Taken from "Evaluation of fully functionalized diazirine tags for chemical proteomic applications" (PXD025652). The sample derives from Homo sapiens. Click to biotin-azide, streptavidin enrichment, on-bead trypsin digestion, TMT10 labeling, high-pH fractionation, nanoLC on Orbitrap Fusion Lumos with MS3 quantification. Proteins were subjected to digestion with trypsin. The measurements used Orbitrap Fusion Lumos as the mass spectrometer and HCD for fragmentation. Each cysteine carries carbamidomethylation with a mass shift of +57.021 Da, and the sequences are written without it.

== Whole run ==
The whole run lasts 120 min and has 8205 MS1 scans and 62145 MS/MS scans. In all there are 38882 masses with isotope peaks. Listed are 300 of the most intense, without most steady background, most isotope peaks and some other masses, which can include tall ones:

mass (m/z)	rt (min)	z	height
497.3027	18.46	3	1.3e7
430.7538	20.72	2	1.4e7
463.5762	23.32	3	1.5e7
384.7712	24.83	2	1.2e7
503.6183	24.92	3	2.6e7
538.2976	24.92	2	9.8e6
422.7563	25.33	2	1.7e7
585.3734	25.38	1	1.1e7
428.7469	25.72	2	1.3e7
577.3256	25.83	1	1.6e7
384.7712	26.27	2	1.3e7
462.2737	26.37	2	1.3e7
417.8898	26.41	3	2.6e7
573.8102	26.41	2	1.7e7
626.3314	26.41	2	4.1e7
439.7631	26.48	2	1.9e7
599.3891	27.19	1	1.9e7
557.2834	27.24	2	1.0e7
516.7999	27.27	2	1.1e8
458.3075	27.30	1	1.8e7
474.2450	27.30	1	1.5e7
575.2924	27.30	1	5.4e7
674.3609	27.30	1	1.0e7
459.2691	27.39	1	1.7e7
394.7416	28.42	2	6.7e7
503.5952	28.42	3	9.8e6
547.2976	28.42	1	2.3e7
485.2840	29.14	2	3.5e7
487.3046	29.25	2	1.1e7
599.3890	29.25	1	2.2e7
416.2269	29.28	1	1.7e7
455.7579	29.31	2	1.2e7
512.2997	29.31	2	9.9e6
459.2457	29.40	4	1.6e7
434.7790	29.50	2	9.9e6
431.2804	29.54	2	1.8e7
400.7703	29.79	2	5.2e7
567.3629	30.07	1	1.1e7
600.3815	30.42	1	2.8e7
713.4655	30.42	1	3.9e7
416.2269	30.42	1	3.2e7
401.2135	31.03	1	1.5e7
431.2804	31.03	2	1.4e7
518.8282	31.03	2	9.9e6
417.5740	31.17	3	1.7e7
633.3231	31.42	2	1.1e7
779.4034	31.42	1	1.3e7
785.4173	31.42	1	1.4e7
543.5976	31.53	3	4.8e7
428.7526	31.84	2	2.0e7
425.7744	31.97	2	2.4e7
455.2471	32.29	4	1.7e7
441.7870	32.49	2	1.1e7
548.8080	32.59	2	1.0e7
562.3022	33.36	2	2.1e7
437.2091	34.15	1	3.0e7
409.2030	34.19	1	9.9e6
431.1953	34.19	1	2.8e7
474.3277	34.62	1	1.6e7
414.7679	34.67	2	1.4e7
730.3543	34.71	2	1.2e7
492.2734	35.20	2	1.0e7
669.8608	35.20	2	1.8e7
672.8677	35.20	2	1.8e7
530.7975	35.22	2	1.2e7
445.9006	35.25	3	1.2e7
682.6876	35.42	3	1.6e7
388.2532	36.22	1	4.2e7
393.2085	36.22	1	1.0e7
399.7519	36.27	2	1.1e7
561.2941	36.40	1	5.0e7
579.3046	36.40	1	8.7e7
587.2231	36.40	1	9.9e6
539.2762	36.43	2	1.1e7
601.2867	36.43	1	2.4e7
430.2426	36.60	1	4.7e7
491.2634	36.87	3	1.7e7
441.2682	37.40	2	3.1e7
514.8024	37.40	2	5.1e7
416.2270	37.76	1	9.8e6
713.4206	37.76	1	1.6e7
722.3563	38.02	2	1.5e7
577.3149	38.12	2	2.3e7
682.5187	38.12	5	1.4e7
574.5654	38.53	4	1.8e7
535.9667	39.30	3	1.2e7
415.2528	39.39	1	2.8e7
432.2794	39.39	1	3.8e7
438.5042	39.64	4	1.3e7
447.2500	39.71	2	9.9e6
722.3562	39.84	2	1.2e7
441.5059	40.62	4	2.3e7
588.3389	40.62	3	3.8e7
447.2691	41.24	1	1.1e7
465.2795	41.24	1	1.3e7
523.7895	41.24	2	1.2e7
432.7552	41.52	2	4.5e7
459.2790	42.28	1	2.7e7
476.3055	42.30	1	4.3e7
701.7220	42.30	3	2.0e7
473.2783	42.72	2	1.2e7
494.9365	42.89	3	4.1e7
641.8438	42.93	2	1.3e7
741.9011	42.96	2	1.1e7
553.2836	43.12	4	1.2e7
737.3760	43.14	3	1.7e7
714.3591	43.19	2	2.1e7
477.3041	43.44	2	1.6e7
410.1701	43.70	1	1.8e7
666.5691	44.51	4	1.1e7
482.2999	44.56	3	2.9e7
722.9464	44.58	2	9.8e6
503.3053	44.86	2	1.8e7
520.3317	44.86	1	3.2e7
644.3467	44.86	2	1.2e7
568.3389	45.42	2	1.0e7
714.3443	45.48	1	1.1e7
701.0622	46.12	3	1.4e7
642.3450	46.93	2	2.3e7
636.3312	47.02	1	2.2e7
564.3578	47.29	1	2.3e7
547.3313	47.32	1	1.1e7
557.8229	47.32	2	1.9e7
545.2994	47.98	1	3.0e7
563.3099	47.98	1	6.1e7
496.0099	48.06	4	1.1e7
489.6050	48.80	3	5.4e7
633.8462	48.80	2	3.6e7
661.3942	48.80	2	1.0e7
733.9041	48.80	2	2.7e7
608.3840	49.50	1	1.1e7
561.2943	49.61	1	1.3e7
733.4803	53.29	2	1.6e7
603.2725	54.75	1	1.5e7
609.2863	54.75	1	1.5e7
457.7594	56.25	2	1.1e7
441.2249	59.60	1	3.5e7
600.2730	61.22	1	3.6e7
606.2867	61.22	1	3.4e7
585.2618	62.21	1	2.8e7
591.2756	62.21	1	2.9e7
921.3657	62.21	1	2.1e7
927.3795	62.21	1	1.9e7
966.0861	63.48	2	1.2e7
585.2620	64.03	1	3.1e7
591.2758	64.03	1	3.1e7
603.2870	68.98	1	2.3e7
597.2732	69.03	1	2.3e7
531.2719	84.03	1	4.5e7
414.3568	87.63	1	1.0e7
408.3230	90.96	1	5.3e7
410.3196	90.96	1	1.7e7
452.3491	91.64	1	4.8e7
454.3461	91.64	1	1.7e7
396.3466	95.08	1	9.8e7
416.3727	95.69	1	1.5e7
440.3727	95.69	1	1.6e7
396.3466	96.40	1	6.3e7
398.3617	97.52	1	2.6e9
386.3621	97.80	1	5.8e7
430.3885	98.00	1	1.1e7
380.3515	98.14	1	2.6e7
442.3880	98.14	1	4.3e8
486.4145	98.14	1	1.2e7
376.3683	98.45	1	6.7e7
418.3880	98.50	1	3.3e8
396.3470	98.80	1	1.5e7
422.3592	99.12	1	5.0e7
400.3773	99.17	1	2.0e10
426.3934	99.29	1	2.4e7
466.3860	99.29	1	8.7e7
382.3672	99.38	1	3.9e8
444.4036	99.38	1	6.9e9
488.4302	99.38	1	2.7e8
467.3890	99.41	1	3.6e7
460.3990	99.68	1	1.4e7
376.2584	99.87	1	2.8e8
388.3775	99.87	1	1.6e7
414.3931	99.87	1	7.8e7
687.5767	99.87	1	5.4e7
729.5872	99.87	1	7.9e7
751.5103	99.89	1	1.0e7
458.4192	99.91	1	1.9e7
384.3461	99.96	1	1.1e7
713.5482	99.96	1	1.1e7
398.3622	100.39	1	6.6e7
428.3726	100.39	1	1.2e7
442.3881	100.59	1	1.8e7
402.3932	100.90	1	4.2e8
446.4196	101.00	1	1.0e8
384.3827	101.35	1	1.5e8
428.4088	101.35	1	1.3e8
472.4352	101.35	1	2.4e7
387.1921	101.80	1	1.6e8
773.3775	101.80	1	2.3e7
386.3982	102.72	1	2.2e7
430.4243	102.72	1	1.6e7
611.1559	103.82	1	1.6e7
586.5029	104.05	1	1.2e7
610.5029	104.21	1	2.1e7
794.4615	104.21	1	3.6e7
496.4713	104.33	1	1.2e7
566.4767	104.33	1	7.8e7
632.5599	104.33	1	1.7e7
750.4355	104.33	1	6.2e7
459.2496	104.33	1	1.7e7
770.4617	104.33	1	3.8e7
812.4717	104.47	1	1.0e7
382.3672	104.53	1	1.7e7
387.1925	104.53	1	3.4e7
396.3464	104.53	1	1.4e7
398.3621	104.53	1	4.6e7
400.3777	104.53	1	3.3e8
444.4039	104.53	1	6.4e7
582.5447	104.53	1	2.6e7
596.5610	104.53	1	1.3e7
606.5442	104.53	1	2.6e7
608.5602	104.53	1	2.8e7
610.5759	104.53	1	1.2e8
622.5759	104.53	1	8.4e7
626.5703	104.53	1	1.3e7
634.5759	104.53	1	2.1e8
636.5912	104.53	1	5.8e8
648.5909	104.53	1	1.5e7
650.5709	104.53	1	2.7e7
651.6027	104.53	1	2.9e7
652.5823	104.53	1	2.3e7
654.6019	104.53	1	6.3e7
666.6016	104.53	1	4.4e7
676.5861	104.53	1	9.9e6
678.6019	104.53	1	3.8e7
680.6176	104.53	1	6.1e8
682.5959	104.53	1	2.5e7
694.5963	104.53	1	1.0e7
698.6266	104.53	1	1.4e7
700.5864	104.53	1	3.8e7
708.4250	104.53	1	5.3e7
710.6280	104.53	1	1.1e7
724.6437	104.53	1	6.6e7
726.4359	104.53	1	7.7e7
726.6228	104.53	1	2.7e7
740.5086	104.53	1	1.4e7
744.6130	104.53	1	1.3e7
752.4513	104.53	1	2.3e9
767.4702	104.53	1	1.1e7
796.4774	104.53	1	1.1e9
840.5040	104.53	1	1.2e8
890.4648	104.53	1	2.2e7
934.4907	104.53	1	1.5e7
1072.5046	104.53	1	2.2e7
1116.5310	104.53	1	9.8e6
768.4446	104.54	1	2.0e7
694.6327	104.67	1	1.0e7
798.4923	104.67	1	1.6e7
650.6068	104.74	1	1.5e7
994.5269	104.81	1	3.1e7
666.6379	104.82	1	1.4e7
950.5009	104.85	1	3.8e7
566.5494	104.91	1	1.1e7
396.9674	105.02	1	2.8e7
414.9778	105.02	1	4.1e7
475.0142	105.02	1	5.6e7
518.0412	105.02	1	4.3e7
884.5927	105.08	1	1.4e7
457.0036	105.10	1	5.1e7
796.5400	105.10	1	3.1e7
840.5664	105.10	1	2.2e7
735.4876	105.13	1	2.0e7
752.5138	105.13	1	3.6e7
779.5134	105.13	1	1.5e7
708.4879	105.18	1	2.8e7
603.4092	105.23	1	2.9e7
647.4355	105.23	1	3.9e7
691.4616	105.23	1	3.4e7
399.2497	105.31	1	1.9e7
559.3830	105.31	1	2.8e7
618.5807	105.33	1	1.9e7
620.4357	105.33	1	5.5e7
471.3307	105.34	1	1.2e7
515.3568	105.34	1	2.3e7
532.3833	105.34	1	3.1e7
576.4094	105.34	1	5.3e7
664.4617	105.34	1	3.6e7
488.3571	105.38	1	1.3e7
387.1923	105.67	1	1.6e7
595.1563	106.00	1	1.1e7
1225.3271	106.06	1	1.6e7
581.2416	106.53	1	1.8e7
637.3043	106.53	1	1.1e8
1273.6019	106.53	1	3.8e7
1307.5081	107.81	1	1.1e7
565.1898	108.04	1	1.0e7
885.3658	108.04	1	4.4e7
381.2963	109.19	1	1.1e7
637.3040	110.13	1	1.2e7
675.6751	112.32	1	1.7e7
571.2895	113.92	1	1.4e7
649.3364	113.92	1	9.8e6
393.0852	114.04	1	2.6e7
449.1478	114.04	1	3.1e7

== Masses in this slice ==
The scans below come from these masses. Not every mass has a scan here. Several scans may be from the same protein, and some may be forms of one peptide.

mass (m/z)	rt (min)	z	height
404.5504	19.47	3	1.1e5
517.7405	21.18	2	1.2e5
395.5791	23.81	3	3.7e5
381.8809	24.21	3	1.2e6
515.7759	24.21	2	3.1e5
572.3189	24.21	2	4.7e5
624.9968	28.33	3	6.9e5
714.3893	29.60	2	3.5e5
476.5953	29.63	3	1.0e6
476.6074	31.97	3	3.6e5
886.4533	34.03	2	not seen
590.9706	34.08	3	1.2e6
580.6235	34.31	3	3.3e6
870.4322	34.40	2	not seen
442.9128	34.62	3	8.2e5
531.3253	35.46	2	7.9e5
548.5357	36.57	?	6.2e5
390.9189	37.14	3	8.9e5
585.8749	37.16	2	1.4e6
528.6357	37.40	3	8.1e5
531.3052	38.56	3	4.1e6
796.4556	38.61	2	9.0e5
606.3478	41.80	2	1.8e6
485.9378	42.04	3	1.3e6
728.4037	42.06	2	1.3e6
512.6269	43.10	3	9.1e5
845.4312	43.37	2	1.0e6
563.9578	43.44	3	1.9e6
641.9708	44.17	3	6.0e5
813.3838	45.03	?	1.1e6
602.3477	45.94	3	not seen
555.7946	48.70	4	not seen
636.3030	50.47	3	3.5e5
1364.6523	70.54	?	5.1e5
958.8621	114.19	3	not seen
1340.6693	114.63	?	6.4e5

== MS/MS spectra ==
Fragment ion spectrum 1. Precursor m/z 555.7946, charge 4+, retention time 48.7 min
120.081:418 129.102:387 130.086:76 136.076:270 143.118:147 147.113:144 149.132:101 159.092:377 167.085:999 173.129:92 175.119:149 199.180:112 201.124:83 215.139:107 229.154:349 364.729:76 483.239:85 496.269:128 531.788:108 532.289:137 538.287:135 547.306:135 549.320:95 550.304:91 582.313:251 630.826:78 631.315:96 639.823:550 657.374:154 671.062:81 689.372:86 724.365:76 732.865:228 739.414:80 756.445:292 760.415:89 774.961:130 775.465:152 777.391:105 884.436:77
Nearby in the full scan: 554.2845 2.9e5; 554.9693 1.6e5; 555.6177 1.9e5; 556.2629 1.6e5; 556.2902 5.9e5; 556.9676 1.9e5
Identified fragments:
175.119  y1 +R
549.320  y5
496.269  y9²⁺
531.788  y10²⁺ +A
582.313  y11²⁺ +T
639.823  y12²⁺ +D
732.865  y13²⁺ +W
689.372  y18³⁺
657.374  b6
756.445  b7 +V
532.289  y5-NH3
630.826  y12-H2O²⁺
631.315  y12-NH3²⁺
739.414  b7-NH3
120.081  immonium F
159.092  immonium W
Rank 1: GPIKFNVWDTAGQEKFGGLR [90%]
Protein: GTP-binding nuclear protein Ran (RAN, P62826)

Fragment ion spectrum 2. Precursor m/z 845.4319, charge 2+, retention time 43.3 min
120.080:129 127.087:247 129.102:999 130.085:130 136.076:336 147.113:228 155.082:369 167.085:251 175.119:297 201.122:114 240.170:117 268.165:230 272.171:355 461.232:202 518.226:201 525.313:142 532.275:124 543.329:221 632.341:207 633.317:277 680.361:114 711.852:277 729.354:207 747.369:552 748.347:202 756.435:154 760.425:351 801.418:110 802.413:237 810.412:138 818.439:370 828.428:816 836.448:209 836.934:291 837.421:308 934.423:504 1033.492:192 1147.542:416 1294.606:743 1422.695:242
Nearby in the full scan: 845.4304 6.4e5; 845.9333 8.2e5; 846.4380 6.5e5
Identified fragments:
147.113  y1 +K
461.232  y4 +GQE
532.275  y5 +A
633.317  y6 +T
748.347  y7 +D
934.423  y8 +W
1033.492  y9 +V
1147.542  y10 +N
1294.606  y11 +F
1422.695  y12 +K
711.852  y12²⁺
155.082  b2 +GP
268.165  b3 +I
543.329  b5 +KF
756.435  b7 +NV
129.102  y1-H2O
130.085  y1-NH3
525.313  b5-H2O
127.087  a2
240.170  a3
836.934  precursor-NH3²⁺
120.080  immonium F
Rank 1: GPIKFNVWDTAGQEK [99%]
Protein: GTP-binding nuclear protein Ran (RAN, P62826)

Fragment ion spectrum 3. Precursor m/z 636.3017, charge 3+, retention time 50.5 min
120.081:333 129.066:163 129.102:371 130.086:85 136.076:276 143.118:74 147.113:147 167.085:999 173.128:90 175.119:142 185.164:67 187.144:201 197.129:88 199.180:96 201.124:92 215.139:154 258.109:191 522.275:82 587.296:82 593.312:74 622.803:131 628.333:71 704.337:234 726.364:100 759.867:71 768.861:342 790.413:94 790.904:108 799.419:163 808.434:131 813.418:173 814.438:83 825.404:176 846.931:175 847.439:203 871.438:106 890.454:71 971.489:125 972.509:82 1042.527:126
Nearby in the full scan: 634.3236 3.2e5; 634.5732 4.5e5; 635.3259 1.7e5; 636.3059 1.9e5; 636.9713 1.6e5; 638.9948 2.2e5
Identified fragments:
175.119  y1 +R
522.275  y4 +AFE
593.312  y5 +A
808.434  y7 +SK
971.489  y8 +Y
1042.527  y9 +A
587.296  y10²⁺ +M
622.803  y11²⁺ +A
704.337  y12²⁺ +Y
768.861  y13²⁺ +E
825.404  y14²⁺ +I
129.066  b2 +GA
258.109  b3 +E
790.413  y7-H2O
759.867  y13-H2O²⁺
120.081  immonium F
136.076  immonium Y
Rank 1: GAEIEYAMAYSKAAFER [99%]
Protein: Myeloid-derived growth factor (MYDGF, Q969H8)

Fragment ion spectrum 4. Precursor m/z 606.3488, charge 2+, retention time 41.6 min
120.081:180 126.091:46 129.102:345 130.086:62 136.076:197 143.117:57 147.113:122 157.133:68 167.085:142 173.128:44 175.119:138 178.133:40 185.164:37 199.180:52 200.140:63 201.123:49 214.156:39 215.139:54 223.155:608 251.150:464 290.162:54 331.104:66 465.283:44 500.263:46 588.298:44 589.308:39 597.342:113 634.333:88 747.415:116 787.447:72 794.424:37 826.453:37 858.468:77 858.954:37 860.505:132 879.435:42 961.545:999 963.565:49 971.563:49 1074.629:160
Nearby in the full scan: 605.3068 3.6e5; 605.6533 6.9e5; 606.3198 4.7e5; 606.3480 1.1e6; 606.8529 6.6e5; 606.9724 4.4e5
Identified fragments:
175.119  y1 +R
634.333  y5
747.415  y6 +I
860.505  y7 +L
961.545  y8 +T
1074.629  y9 +I
251.150  b2 +HI
465.283  b4 +TL
223.155  a2
597.342  precursor-H2O²⁺
215.139  internal IT
120.081  immonium F
Rank 1: HITLIFNPTR [99%]
Protein: BOS complex subunit NOMO1 (NOMO1, Q15155) (or a close relative)

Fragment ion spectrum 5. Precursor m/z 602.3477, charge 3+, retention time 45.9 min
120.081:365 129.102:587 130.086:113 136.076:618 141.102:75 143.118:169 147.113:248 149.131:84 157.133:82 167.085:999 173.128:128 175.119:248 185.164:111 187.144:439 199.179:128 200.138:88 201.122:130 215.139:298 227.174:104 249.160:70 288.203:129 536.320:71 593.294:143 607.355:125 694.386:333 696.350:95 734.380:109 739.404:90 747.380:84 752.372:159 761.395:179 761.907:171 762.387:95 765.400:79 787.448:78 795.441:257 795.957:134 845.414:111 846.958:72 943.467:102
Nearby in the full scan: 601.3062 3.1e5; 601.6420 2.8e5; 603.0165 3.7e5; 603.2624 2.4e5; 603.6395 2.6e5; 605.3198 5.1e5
Identified fragments:
175.119  y1 +R
288.203  y2 +L
536.320  y4 +TF
607.355  y5 +A
694.386  y6 +S
795.441  y7 +T
739.404  y14²⁺
795.957  y15²⁺ +L
215.139  b2 +TL
787.448  y15-NH3²⁺
187.144  a2
120.081  immonium F
Rank 1: TLLAKAVANQTSATFLR [99%]
Protein: 26S proteasome regulatory subunit 4 (PSMC1, P62191)

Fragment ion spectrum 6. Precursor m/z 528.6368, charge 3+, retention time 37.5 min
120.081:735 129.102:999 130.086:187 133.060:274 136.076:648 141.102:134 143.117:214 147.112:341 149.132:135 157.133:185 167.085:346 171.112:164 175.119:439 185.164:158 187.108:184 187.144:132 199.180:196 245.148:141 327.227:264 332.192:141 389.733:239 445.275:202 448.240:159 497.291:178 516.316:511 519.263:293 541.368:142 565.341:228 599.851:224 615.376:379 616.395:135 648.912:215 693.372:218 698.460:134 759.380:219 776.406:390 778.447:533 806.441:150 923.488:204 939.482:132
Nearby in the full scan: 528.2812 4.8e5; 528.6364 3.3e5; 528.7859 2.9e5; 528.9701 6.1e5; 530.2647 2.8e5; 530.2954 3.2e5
Identified fragments:
147.112  y1 +K
332.192  y3 +GQ
445.275  y4 +I
516.316  y5 +A
615.376  y6 +V
778.447  y7 +Y
389.733  y7²⁺
129.102  b2²⁺ +KK
693.372  b5 +LYC
130.086  y1-NH3
143.117  internal VA-CO
171.112  internal VA
136.076  immonium Y
Rank 1: KKLYCIYVAIGQK [99%]
Protein: ATP synthase F(1) complex subunit alpha, mitochondrial (ATP5F1A, P25705)

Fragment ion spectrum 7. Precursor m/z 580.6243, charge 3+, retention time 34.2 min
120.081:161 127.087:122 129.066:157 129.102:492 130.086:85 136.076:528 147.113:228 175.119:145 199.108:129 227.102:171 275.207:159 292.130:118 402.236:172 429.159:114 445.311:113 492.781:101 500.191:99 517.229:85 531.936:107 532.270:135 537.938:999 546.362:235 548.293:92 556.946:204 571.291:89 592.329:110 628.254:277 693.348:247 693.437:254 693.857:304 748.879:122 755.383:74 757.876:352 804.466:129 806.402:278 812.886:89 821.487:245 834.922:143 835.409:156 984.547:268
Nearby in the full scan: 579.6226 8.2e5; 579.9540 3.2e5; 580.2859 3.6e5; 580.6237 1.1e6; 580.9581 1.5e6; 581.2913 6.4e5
Identified fragments:
147.113  y1 +K
275.207  y2 +K
445.311  y4 +GI
546.362  y5 +T
693.437  y6 +F
821.487  y7 +Q
984.547  y8 +Y
492.781  y8²⁺
592.329  y10²⁺ +AQ
693.348  y12²⁺ +SD
757.876  y13²⁺ +E
806.402  y14²⁺ +P
537.938  y14³⁺
834.922  y15²⁺ +G
556.946  y15³⁺
129.066  b2 +AG
628.254  b7
129.102  y1-H2O
130.086  y1-NH3
804.466  y7-NH3
402.236  y7-H2O²⁺
548.293  y9-NH3²⁺
748.879  y13-H2O²⁺
199.108  internal PE-CO
227.102  internal PE
292.130  internal QY
429.159  internal PESD
120.081  immonium F
136.076  immonium Y
Rank 1: AGPESDAQYQFTGIKK [99%]
Protein: ATP synthase F(0) complex subunit k, mitochondrial (ATP5MK, Q96IX5)

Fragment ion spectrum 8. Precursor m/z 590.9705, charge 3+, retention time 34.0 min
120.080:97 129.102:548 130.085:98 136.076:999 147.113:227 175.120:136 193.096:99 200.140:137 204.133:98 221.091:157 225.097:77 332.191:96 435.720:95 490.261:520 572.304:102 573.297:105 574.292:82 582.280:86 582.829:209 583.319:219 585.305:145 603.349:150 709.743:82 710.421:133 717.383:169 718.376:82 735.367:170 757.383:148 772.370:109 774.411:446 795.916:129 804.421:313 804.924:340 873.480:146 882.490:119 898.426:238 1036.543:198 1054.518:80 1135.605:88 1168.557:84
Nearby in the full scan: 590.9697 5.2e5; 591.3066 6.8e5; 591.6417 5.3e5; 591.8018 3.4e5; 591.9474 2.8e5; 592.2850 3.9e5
Identified fragments:
147.113  y1 +K
204.133  y2 +G
332.191  y4 +GA
490.261  y6 +GT
603.349  y7 +L
717.383  y8 +N
774.411  y9 +G
873.480  y10 +V
1036.543  y11 +Y
1135.605  y12 +V
804.421  y17²⁺
221.091  b2 +YG
735.367  b7
898.426  b8 +Y
1054.518  b10 +VG
1168.557  b11 +N
129.102  y1-H2O
130.085  y1-NH3
757.383  y9-NH3
795.916  y17-NH3²⁺
193.096  a2
585.305  precursor-NH3³⁺
136.076  immonium Y
804.924  y17²⁺+i
Rank 1: YGGETKVYVGNLGTGAGK [99%]
Protein: Serine/arginine-rich splicing factor 7 (SRSF7, Q16629)

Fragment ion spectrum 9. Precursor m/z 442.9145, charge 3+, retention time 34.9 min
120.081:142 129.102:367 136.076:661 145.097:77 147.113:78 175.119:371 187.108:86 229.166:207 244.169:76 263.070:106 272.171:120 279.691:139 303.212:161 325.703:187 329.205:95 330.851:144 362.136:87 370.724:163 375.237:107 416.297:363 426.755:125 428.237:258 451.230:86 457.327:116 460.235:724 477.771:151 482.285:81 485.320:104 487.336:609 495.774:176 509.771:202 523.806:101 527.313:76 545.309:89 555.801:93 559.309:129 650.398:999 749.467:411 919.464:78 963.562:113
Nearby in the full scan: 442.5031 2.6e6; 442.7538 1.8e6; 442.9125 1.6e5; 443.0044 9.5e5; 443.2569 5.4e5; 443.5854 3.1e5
Identified fragments:
147.113  y1 +K
187.108  y3²⁺ +PE
370.724  b6²⁺
428.237  b7²⁺ +D
477.771  b8²⁺ +V
129.102  y1-H2O
Rank 1: KEEKPKDVPEK [90%]
Protein: Neurofilament medium polypeptide (NEFM, P07197)

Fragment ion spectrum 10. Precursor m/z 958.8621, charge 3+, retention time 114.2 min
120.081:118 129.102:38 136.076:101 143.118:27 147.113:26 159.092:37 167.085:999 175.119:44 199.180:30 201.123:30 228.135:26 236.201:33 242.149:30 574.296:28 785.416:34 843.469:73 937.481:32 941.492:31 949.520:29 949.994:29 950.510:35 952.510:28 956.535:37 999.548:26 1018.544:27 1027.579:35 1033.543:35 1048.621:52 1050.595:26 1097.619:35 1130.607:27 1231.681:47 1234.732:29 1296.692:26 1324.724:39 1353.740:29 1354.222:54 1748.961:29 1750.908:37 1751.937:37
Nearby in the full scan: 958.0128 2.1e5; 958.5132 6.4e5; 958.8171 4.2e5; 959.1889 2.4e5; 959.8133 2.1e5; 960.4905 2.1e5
Identified fragments:
175.119  y1 +R
574.296  y6
843.469  y9 +GIV
1027.579  y11 +AI
1231.681  y13 +GF
1050.595  y23²⁺
120.081  immonium F
Rank 1: SFLQLGAGLSVGLSGLAAGFAIGIVGDAGVR at M+1 [85%]
Protein: V-type proton ATPase 16 kDa proteolipid subunit c (ATP6V0C, P27449)

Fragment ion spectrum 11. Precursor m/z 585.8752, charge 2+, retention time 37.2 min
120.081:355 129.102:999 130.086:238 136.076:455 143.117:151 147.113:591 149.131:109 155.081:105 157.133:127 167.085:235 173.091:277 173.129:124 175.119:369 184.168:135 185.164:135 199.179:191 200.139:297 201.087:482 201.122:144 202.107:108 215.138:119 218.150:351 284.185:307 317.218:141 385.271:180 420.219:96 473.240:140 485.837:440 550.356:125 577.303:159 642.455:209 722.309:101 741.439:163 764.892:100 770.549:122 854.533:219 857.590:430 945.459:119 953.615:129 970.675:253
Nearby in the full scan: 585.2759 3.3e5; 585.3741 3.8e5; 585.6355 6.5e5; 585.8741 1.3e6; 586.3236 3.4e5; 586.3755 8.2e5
Identified fragments:
147.113  y1 +K
218.150  y2 +A
317.218  y3 +V
642.455  y6 +LVI
770.549  y7 +K
857.590  y8 +S
970.675  y9 +L
485.837  y9²⁺
550.356  y10²⁺ +E
201.087  b2 +AE
854.533  b8
129.102  y1-H2O
130.086  y1-NH3
200.139  y2-H2O
201.122  y2-NH3
173.091  a2
Rank 1: AELSKLVIVAK [99%]
Protein: Myeloid-derived growth factor (MYDGF, Q969H8)

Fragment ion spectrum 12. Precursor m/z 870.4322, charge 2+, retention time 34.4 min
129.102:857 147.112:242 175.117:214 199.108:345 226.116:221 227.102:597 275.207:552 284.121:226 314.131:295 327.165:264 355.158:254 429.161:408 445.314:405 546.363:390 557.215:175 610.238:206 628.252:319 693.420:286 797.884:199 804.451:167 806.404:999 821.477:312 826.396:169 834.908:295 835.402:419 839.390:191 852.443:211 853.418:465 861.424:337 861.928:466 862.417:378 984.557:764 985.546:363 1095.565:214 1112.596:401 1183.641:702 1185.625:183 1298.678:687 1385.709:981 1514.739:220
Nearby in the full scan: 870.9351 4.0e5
The same neutral mass as scan 7, at another charge and at about the same time. Recurring here: scan 7's y1, y2, y4, y5, y7, y8, y14²⁺ and y15²⁺.
Identified fragments:
147.112  y1 +K
275.207  y2 +K
445.314  y4 +GI
546.363  y5 +T
693.420  y6 +F
821.477  y7 +Q
984.557  y8 +Y
1112.596  y9 +Q
1183.641  y10 +A
1298.678  y11 +D
1385.709  y12 +S
1514.739  y13 +E
806.404  y14²⁺ +P
834.908  y15²⁺ +G
226.116  b3 +AGP
355.158  b4 +E
557.215  b6 +SD
628.252  b7 +A
129.102  y1-H2O
804.451  y7-NH3
1095.565  y9-NH3
797.884  y14-NH3²⁺
826.396  y15-NH3²⁺
610.238  b7-H2O
327.165  a4
861.424  precursor-H2O²⁺
861.928  precursor-NH3²⁺
199.108  internal PE-CO
227.102  internal PE
284.121  internal GPE
314.131  internal PES
429.161  internal PESD
835.402  y15²⁺+i
Rank 1: AGPESDAQYQFTGIKK [99%]
Protein: ATP synthase F(0) complex subunit k, mitochondrial (ATP5MK, Q96IX5)

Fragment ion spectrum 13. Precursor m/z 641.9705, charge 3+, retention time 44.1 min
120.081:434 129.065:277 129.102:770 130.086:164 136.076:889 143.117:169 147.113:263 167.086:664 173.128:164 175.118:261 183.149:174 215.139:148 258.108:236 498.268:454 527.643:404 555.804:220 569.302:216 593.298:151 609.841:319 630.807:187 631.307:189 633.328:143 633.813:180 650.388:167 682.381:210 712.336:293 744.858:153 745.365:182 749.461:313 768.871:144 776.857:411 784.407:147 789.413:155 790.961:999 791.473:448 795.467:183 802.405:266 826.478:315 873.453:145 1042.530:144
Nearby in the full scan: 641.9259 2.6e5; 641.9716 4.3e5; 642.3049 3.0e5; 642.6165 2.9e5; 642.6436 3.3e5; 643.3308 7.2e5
Identified fragments:
175.118  y1 +R
593.298  y5
1042.530  y9
630.807  y11²⁺ +AM[+15.9949]
712.336  y12²⁺ +Y
776.857  y13²⁺ +E
129.065  b2 +GA
258.108  b3 +E
744.858  y13-CH4SO²⁺
120.081  immonium F
136.076  immonium Y
631.307  y11²⁺+i
745.365  y13-CH4SO²⁺+i
Rank 1: GAEIEYAM[+15.9949]AYSKAAFER at M+1 [99%]
Protein: Myeloid-derived growth factor (MYDGF, Q969H8)

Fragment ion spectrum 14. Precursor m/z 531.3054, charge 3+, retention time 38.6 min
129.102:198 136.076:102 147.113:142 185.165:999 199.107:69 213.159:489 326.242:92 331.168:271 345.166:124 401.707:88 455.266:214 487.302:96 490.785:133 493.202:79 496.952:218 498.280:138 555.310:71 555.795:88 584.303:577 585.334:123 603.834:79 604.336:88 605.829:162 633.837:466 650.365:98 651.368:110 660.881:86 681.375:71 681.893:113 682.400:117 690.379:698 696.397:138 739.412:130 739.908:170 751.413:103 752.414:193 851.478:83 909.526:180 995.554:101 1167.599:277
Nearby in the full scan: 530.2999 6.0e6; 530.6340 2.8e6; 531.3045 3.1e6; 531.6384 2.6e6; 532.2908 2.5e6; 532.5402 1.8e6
Identified fragments:
147.113  y1 +K
995.554  y10
498.280  y10²⁺
555.795  y11²⁺ +D
1167.599  y12 +G
584.303  y12²⁺
633.837  y13²⁺ +V
690.379  y14²⁺ +L
739.908  y15²⁺ +V
213.159  b2 +LV
326.242  b3 +L
129.102  y1-H2O
681.375  y14-H2O²⁺
185.165  a2
Rank 1: LVLVGDGGTGKTTFVK [90%]
Protein: GTP-binding nuclear protein Ran (RAN, P62826)

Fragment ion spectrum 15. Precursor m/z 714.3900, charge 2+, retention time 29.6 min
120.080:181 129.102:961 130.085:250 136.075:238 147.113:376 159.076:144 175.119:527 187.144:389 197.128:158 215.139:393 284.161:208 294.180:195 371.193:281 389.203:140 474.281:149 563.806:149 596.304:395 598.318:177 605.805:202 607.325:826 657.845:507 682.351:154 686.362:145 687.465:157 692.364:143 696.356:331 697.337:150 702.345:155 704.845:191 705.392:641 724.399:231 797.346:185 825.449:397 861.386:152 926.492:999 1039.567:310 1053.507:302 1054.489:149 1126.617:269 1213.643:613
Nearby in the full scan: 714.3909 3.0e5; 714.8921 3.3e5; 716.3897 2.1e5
Identified fragments:
147.113  y1 +K
294.180  y2 +F
596.304  y6
724.399  y7 +K
825.449  y8 +T
926.492  y9 +T
1039.567  y10 +L
1126.617  y11 +S
563.806  y11²⁺
1213.643  y12 +S
607.325  y12²⁺
657.845  y13²⁺ +T
215.139  b2 +LT
389.203  b4 +SS
129.102  y1-H2O
130.085  y1-NH3
598.318  y12-H2O²⁺
197.128  b2-H2O
284.161  b3-H2O
371.193  b4-H2O
187.144  a2
705.392  precursor-H2O²⁺
159.076  internal AS
120.080  immonium F
Rank 1: LTSSLTTKGASSFK [99%]
Protein: Cytochrome b-c1 complex subunit 2, mitochondrial (UQCRC2, P22695)

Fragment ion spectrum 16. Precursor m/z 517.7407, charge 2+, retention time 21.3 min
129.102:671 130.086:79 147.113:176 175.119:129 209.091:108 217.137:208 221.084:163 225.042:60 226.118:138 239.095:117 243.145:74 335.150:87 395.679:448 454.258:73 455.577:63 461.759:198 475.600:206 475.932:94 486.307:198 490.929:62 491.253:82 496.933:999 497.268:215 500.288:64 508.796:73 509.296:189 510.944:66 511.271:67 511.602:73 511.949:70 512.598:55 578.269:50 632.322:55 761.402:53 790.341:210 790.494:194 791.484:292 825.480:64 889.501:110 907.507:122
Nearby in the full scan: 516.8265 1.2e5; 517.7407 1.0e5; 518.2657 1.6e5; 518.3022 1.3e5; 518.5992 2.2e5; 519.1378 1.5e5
Identified fragments:
175.119  y1 +R
335.150  y2 +C
578.269  y4 +KD
790.341  y6 +PD
395.679  y6²⁺
217.137  a2
Rank 1: MLPDKDCR [65%]
Protein: Cofilin-1 (CFL1, P23528), if the peptide is right

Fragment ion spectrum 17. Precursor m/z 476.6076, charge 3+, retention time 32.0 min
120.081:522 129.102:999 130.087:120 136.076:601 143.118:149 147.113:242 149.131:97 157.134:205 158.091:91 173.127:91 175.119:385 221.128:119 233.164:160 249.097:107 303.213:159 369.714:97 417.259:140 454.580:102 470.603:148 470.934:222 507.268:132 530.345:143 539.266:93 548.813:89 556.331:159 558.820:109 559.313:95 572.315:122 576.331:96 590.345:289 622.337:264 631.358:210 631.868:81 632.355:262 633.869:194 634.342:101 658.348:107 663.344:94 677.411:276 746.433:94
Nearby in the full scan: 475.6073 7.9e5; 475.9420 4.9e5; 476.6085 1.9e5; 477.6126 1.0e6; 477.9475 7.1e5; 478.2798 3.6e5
Identified fragments:
175.119  y1 +R
417.259  y3 +KN
530.345  y4 +I
677.411  y5 +F
158.091  y1-NH3
249.097  b2-NH3
634.342  b6-H2O
470.603  precursor-H2O³⁺
470.934  precursor-NH3³⁺
120.081  immonium F
Rank 1: QHLSSVVFIKNR [90%]
Protein: Eukaryotic translation elongation factor 1 epsilon-1 (EEF1E1, O43324)

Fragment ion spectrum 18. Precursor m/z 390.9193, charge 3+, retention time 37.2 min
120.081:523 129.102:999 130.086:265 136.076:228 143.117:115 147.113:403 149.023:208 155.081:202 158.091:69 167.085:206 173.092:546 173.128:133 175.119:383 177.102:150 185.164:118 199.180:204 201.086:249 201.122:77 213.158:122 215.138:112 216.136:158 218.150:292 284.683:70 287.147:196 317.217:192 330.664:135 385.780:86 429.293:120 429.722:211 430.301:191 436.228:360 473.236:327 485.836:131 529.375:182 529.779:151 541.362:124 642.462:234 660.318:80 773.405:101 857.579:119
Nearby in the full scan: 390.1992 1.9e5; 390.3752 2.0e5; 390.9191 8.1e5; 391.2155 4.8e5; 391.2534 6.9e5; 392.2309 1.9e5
The same neutral mass as scan 11, in a different charge state and at about the same time. The peaks in common include that scan's b2, y1, y2, y3, y8 and y9²⁺.
Identified fragments:
147.113  y1 +K
218.150  y2 +A
317.217  y3 +V
430.301  y4 +I
529.375  y5 +V
385.780  y7²⁺ +KL
857.579  y8 +S
429.293  y8²⁺
485.836  y9²⁺ +L
201.086  b2 +AE
129.102  y1-H2O
130.086  y1-NH3
201.122  y2-NH3
173.092  a2
Rank 1: AELSKLVIVAK [99%]
Protein: Myeloid-derived growth factor (MYDGF, Q969H8)

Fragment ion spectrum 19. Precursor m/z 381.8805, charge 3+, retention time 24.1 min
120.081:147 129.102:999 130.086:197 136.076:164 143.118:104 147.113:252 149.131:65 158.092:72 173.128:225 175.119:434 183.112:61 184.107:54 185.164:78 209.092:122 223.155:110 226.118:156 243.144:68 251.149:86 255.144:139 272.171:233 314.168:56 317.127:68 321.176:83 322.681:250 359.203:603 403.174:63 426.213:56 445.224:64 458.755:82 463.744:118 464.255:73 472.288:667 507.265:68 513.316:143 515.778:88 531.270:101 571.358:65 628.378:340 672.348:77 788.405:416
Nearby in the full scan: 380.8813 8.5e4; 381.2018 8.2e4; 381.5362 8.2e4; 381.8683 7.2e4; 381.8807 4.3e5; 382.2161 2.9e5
Identified fragments:
175.119  y1 +R
272.171  y2 +P
359.203  y3 +S
472.288  y4 +I
571.358  y5 +V
628.378  y6 +G
788.405  y7 +C
458.755  y8²⁺ +K
515.778  y9²⁺ +N
672.348  b6
158.092  y1-NH3
255.144  y2-NH3
507.265  y9-NH3²⁺
243.144  internal NK
317.127  internal CGV
403.174  internal NKC
445.224  internal KCGV
Rank 1: LNKCGVISPR [99%]
Protein: Small ribosomal subunit protein uS8 (RPS15A, P62244)

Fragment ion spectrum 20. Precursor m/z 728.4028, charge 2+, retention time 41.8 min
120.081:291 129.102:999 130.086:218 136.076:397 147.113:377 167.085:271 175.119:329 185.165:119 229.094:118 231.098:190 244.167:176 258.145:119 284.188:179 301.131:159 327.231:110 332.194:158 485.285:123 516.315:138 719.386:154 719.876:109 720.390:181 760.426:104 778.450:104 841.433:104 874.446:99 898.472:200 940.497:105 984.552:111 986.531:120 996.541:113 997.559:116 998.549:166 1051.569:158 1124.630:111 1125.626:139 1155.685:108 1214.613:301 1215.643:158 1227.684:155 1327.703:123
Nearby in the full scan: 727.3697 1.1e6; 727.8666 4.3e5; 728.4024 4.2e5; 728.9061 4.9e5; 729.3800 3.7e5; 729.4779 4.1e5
Against scan 6, this peptide measures about 128.10 Da lighter. The peaks in common include that scan's y1, y3, y5 and y7.
Identified fragments:
147.113  y1 +K
332.194  y3 +GQ
516.315  y5 +AI
778.450  y7 +YV
1051.569  y9 +CI
1214.613  y10 +Y
1327.703  y11 +L
841.433  b6
940.497  b7 +V
1124.630  b9 +AI
129.102  y1-H2O
130.086  y1-NH3
258.145  y2-NH3
136.076  immonium Y
1125.626  b9+i
Rank 1: KLYCIYVAIGQK [99%]
Protein: ATP synthase F(1) complex subunit alpha, mitochondrial (ATP5F1A, P25705)

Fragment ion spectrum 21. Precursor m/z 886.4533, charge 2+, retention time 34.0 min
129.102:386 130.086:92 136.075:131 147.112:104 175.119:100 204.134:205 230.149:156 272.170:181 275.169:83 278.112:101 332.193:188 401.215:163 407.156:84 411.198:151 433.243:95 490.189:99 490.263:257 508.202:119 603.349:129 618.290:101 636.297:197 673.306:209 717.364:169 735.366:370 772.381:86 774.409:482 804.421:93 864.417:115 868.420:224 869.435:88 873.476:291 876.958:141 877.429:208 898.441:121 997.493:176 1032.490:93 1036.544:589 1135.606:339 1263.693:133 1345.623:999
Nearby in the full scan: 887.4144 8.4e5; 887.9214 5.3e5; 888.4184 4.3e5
Identified fragments:
147.112  y1 +K
204.134  y2 +G
275.169  y3 +A
332.193  y4 +G
433.243  y5 +T
490.263  y6 +G
603.349  y7 +L
774.409  y9 +GN
873.476  y10 +V
1036.544  y11 +Y
1135.606  y12 +V
1263.693  y13 +K
804.421  y17²⁺
278.112  b3 +YGG
407.156  b4 +E
508.202  b5 +T
636.297  b6 +K
735.366  b7 +V
898.441  b8 +Y
997.493  b9 +V
129.102  y1-H2O
130.086  y1-NH3
490.189  b5-H2O
618.290  b6-H2O
717.364  b7-H2O
876.958  precursor-H2O²⁺
877.429  precursor-NH3²⁺
230.149  internal TK
136.075  immonium Y
Rank 1: YGGETKVYVGNLGTGAGK at M+1 [99%]
Protein: Serine/arginine-rich splicing factor 7 (SRSF7, Q16629)

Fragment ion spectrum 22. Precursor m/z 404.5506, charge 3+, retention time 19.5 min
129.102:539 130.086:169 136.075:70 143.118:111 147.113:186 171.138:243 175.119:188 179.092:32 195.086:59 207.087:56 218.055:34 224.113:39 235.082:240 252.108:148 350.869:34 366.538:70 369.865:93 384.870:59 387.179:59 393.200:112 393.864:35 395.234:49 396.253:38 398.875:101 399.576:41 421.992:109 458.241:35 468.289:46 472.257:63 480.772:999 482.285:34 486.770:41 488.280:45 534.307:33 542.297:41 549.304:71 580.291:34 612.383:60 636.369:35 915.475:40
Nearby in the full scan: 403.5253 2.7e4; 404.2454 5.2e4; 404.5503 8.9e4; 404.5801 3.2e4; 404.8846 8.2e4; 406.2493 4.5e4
Identified fragments:
175.119  y1 +R
580.291  y4 +YQN
480.772  y7²⁺ +PR[+28.0313]V
549.304  y8²⁺ +H
366.538  y8³⁺
252.108  b2 +NH
472.257  y7-NH3²⁺
235.082  b2-NH3
224.113  a2
398.875  precursor-NH3³⁺
136.075  immonium Y
Rank 1: NHPR[+28.0313]VYQNR [85%]
Protein: Thyroid hormone receptor-associated protein 3 (THRAP3, Q9Y2W1)

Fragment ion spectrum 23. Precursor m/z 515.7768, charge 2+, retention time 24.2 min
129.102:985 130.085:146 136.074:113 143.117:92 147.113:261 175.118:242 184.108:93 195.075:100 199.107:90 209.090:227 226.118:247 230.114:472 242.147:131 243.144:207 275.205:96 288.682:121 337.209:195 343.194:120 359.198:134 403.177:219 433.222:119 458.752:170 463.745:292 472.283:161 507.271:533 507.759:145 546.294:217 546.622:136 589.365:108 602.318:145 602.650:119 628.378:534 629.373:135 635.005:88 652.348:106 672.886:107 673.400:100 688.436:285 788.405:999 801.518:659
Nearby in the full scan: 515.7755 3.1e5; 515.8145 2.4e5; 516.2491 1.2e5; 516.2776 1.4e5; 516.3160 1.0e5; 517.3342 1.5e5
Relative to scan 19, this peptide measures about 113.08 Da lighter. The two peak together, so the shorter may have broken off the longer in the ion source. The peaks in common include that scan's y1, y3, y4, y6, y7 and y8²⁺.
Identified fragments:
175.118  y1 +R
359.198  y3 +SP
472.283  y4 +I
628.378  y6 +GV
788.405  y7 +C
458.752  y8²⁺ +K
243.144  b2 +NK
403.177  b3 +C
226.118  b2-NH3
507.271  precursor-NH3²⁺
Rank 1: NKCGVISPR [99%]
Protein: Small ribosomal subunit protein uS8 (RPS15A, P62244)

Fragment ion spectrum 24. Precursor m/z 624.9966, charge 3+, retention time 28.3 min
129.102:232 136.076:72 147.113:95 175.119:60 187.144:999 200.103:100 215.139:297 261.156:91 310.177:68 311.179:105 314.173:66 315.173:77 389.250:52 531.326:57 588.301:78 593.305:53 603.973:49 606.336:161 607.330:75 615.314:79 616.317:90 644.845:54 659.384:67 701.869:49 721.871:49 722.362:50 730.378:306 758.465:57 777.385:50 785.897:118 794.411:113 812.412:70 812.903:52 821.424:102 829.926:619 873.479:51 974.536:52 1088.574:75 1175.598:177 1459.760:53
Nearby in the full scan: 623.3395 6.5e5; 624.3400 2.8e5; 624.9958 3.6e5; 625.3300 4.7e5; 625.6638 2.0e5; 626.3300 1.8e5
Identified fragments:
147.113  y1 +K
261.156  y2 +N
389.250  y3 +K
531.326  y5 +AA
659.384  y6 +Q
873.479  y8 +DV
974.536  y9 +T
1088.574  y10 +N
1175.598  y11 +S
588.301  y11²⁺
644.845  y12²⁺ +L
701.869  y13²⁺ +N
1459.760  y14 +G
730.378  y14²⁺
794.411  y15²⁺ +Q
829.926  y16²⁺ +A
215.139  b2 +TI
129.102  y1-H2O
721.871  y14-NH3²⁺
785.897  y15-NH3²⁺
821.424  y16-NH3²⁺
187.144  a2
200.103  internal AQ
Rank 1: TIAQGNLSNTDVQAAKNK [99%]
Protein: Cytochrome b-c1 complex subunit 2, mitochondrial (UQCRC2, P22695)

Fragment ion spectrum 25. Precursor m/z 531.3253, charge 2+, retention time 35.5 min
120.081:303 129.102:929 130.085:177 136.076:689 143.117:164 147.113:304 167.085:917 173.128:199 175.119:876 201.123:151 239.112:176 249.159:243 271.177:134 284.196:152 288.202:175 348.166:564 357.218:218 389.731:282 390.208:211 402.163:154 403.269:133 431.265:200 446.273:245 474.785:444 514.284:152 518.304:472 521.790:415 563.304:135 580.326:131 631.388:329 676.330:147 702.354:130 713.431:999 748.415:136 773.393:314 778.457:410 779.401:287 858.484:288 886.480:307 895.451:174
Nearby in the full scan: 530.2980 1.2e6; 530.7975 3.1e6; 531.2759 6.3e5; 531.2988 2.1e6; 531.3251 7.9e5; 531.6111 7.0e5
Identified fragments:
175.119  y1 +R
390.208  y4 +AGS
518.304  y5 +K
631.388  y6 +I
778.457  y7 +F
389.731  y7²⁺
446.273  y8²⁺ +L
474.785  y9²⁺ +G
284.196  b3 +IGL
431.265  b4 +F
143.117  a2
403.269  a4
120.081  immonium F
Rank 1: IGLFIKAGSR [99%]
Protein: Cytochrome b-c1 complex subunit 2, mitochondrial (UQCRC2, P22695)

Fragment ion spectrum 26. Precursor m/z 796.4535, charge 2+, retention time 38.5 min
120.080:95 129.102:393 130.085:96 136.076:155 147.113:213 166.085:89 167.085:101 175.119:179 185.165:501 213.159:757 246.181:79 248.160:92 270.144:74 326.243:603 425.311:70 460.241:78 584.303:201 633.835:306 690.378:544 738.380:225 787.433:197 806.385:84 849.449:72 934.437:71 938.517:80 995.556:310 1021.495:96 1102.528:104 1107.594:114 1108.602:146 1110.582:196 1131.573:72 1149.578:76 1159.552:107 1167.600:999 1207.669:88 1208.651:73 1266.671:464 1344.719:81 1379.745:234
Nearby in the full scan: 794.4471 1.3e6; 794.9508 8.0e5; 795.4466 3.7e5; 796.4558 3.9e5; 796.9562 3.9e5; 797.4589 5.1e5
Same neutral mass as scan 14, at another charge and at about the same time. Recurring here: that scan's b2, b3, y1, y10, y12, y12²⁺, y13²⁺ and y14²⁺.
Identified fragments:
147.113  y1 +K
246.181  y2 +V
995.556  y10
1110.582  y11 +D
1167.600  y12 +G
584.303  y12²⁺
1266.671  y13 +V
633.835  y13²⁺
1379.745  y14 +L
690.378  y14²⁺
213.159  b2 +LV
326.243  b3 +L
425.311  b4 +V
129.102  y1-H2O
130.085  y1-NH3
1149.578  y12-H2O
185.165  a2
120.080  immonium F
Rank 1: LVLVGDGGTGKTTFVK [99%]
Protein: GTP-binding nuclear protein Ran (RAN, P62826)

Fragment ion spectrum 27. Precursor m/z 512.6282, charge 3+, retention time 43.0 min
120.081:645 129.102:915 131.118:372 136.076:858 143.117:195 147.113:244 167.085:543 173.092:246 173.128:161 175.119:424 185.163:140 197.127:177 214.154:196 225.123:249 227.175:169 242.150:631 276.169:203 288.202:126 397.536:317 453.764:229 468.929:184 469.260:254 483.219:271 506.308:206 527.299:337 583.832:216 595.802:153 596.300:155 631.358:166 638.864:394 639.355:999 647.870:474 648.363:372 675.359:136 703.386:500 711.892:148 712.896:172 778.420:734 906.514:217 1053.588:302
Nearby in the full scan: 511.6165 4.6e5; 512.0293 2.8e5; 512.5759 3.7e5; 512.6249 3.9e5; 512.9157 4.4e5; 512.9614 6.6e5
Identified fragments:
175.119  y1 +R
288.202  y2 +I
506.308  y4 +FA
778.420  y7 +GSQ
906.514  y8 +K
453.764  y8²⁺
1053.588  y9 +F
527.299  y9²⁺
583.832  y10²⁺ +L
647.870  y11²⁺ +Q
711.892  y12²⁺ +Q
242.150  b2 +LQ
703.386  y6-H2O
638.864  y11-H2O²⁺
639.355  y11-NH3²⁺
225.123  b2-NH3
214.154  a2
276.169  internal FK
120.081  immonium F
Rank 1: LQQLFKGSQFAIR [99%]
Protein: Mitochondrial import receptor subunit TOM7 homolog (TOMM7, Q9P0U1)

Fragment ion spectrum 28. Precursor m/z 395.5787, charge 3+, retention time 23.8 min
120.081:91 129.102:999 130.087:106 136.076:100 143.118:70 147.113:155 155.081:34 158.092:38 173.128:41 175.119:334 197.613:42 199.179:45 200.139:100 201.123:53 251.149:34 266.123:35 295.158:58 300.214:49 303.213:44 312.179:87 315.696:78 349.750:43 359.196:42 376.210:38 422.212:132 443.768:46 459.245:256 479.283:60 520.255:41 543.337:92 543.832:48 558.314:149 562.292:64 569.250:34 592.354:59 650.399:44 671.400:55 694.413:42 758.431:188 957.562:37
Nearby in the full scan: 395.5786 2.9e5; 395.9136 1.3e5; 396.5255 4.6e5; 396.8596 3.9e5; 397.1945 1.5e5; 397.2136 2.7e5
Identified fragments:
175.119  y1 +R
312.179  y2 +H
459.245  y3 +F
558.314  y4 +V
671.400  y5 +I
758.431  y6 +S
443.768  y7²⁺ +K
957.562  y8 +A
479.283  y8²⁺
543.337  y9²⁺ +K
158.092  y1-NH3
120.081  immonium F
Rank 1: VKAKSIVFHR [99%]
Protein: GTP-binding nuclear protein Ran (RAN, P62826)

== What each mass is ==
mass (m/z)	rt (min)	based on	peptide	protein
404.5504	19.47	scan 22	NHPR[+28.0313]VYQNR	THRAP3
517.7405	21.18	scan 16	MLPDKDCR (uncertain)	CFL1, if the peptide is right
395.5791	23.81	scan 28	VKAKSIVFHR	RAN
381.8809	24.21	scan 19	LNKCGVISPR	RPS15A
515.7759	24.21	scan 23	NKCGVISPR	RPS15A
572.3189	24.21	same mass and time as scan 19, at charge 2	LNKCGVISPR	RPS15A
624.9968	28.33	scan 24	TIAQGNLSNTDVQAAKNK	UQCRC2
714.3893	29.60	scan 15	LTSSLTTKGASSFK	UQCRC2
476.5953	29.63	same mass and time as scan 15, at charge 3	LTSSLTTKGASSFK	UQCRC2
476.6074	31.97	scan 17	QHLSSVVFIKNR	EEF1E1
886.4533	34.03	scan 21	YGGETKVYVGNLGTGAGK at M+1	SRSF7
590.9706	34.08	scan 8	YGGETKVYVGNLGTGAGK	SRSF7
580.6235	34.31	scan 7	AGPESDAQYQFTGIKK	ATP5MK
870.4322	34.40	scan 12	AGPESDAQYQFTGIKK	ATP5MK
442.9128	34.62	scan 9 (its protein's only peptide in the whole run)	KEEKPKDVPEK	NEFM (rests on one peptide)
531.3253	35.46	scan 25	IGLFIKAGSR	UQCRC2
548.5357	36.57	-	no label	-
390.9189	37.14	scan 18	AELSKLVIVAK	MYDGF
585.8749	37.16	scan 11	AELSKLVIVAK	MYDGF
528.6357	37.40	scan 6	KKLYCIYVAIGQK	ATP5F1A
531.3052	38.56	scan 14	LVLVGDGGTGKTTFVK	RAN
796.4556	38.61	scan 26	LVLVGDGGTGKTTFVK	RAN
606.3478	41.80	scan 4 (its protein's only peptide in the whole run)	HITLIFNPTR	NOMO1 (or a close relative) (rests on one peptide)
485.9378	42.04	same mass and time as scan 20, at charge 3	KLYCIYVAIGQK	ATP5F1A
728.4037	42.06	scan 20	KLYCIYVAIGQK	ATP5F1A
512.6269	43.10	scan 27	LQQLFKGSQFAIR	TOMM7
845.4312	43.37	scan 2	GPIKFNVWDTAGQEK	RAN
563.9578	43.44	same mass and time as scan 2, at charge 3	GPIKFNVWDTAGQEK	RAN
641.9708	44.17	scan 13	GAEIEYAM[+15.9949]AYSKAAFER at M+1	MYDGF
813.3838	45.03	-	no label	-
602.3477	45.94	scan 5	TLLAKAVANQTSATFLR	PSMC1
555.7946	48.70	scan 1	GPIKFNVWDTAGQEKFGGLR	RAN
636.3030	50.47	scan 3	GAEIEYAMAYSKAAFER	MYDGF
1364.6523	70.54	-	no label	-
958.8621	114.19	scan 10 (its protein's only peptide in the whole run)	SFLQLGAGLSVGLSGLAAGFAIGIVGDAGVR at M+1	ATP6V0C (rests on one peptide)
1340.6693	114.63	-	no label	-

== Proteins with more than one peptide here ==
- Scans 1, 2, 14, 26 and 28: 4 peptides of GTP-binding nuclear protein Ran (RAN, P62826). These scans cover residues 13-28, 57-76 and 131-140 of its 216 residues.
- Scans 3, 11, 13 and 18: 2 peptides of Myeloid-derived growth factor (MYDGF, Q969H8). These scans cover residues 114-130 and 157-167 of its 173 residues.
- Scans 6 and 20: 2 peptides of ATP synthase F(1) complex subunit alpha, mitochondrial (ATP5F1A, P25705). These scans cover residues 240-252 of its 553 residues.
- Scans 15, 24 and 25: 3 peptides of Cytochrome b-c1 complex subunit 2, mitochondrial (UQCRC2, P22695). These scans cover residues 61-70, 85-98 and 360-377 of its 453 residues.
- Scans 19 and 23: 2 peptides of Small ribosomal subunit protein uS8 (RPS15A, P62244). These scans cover residues 69-78 of its 130 residues.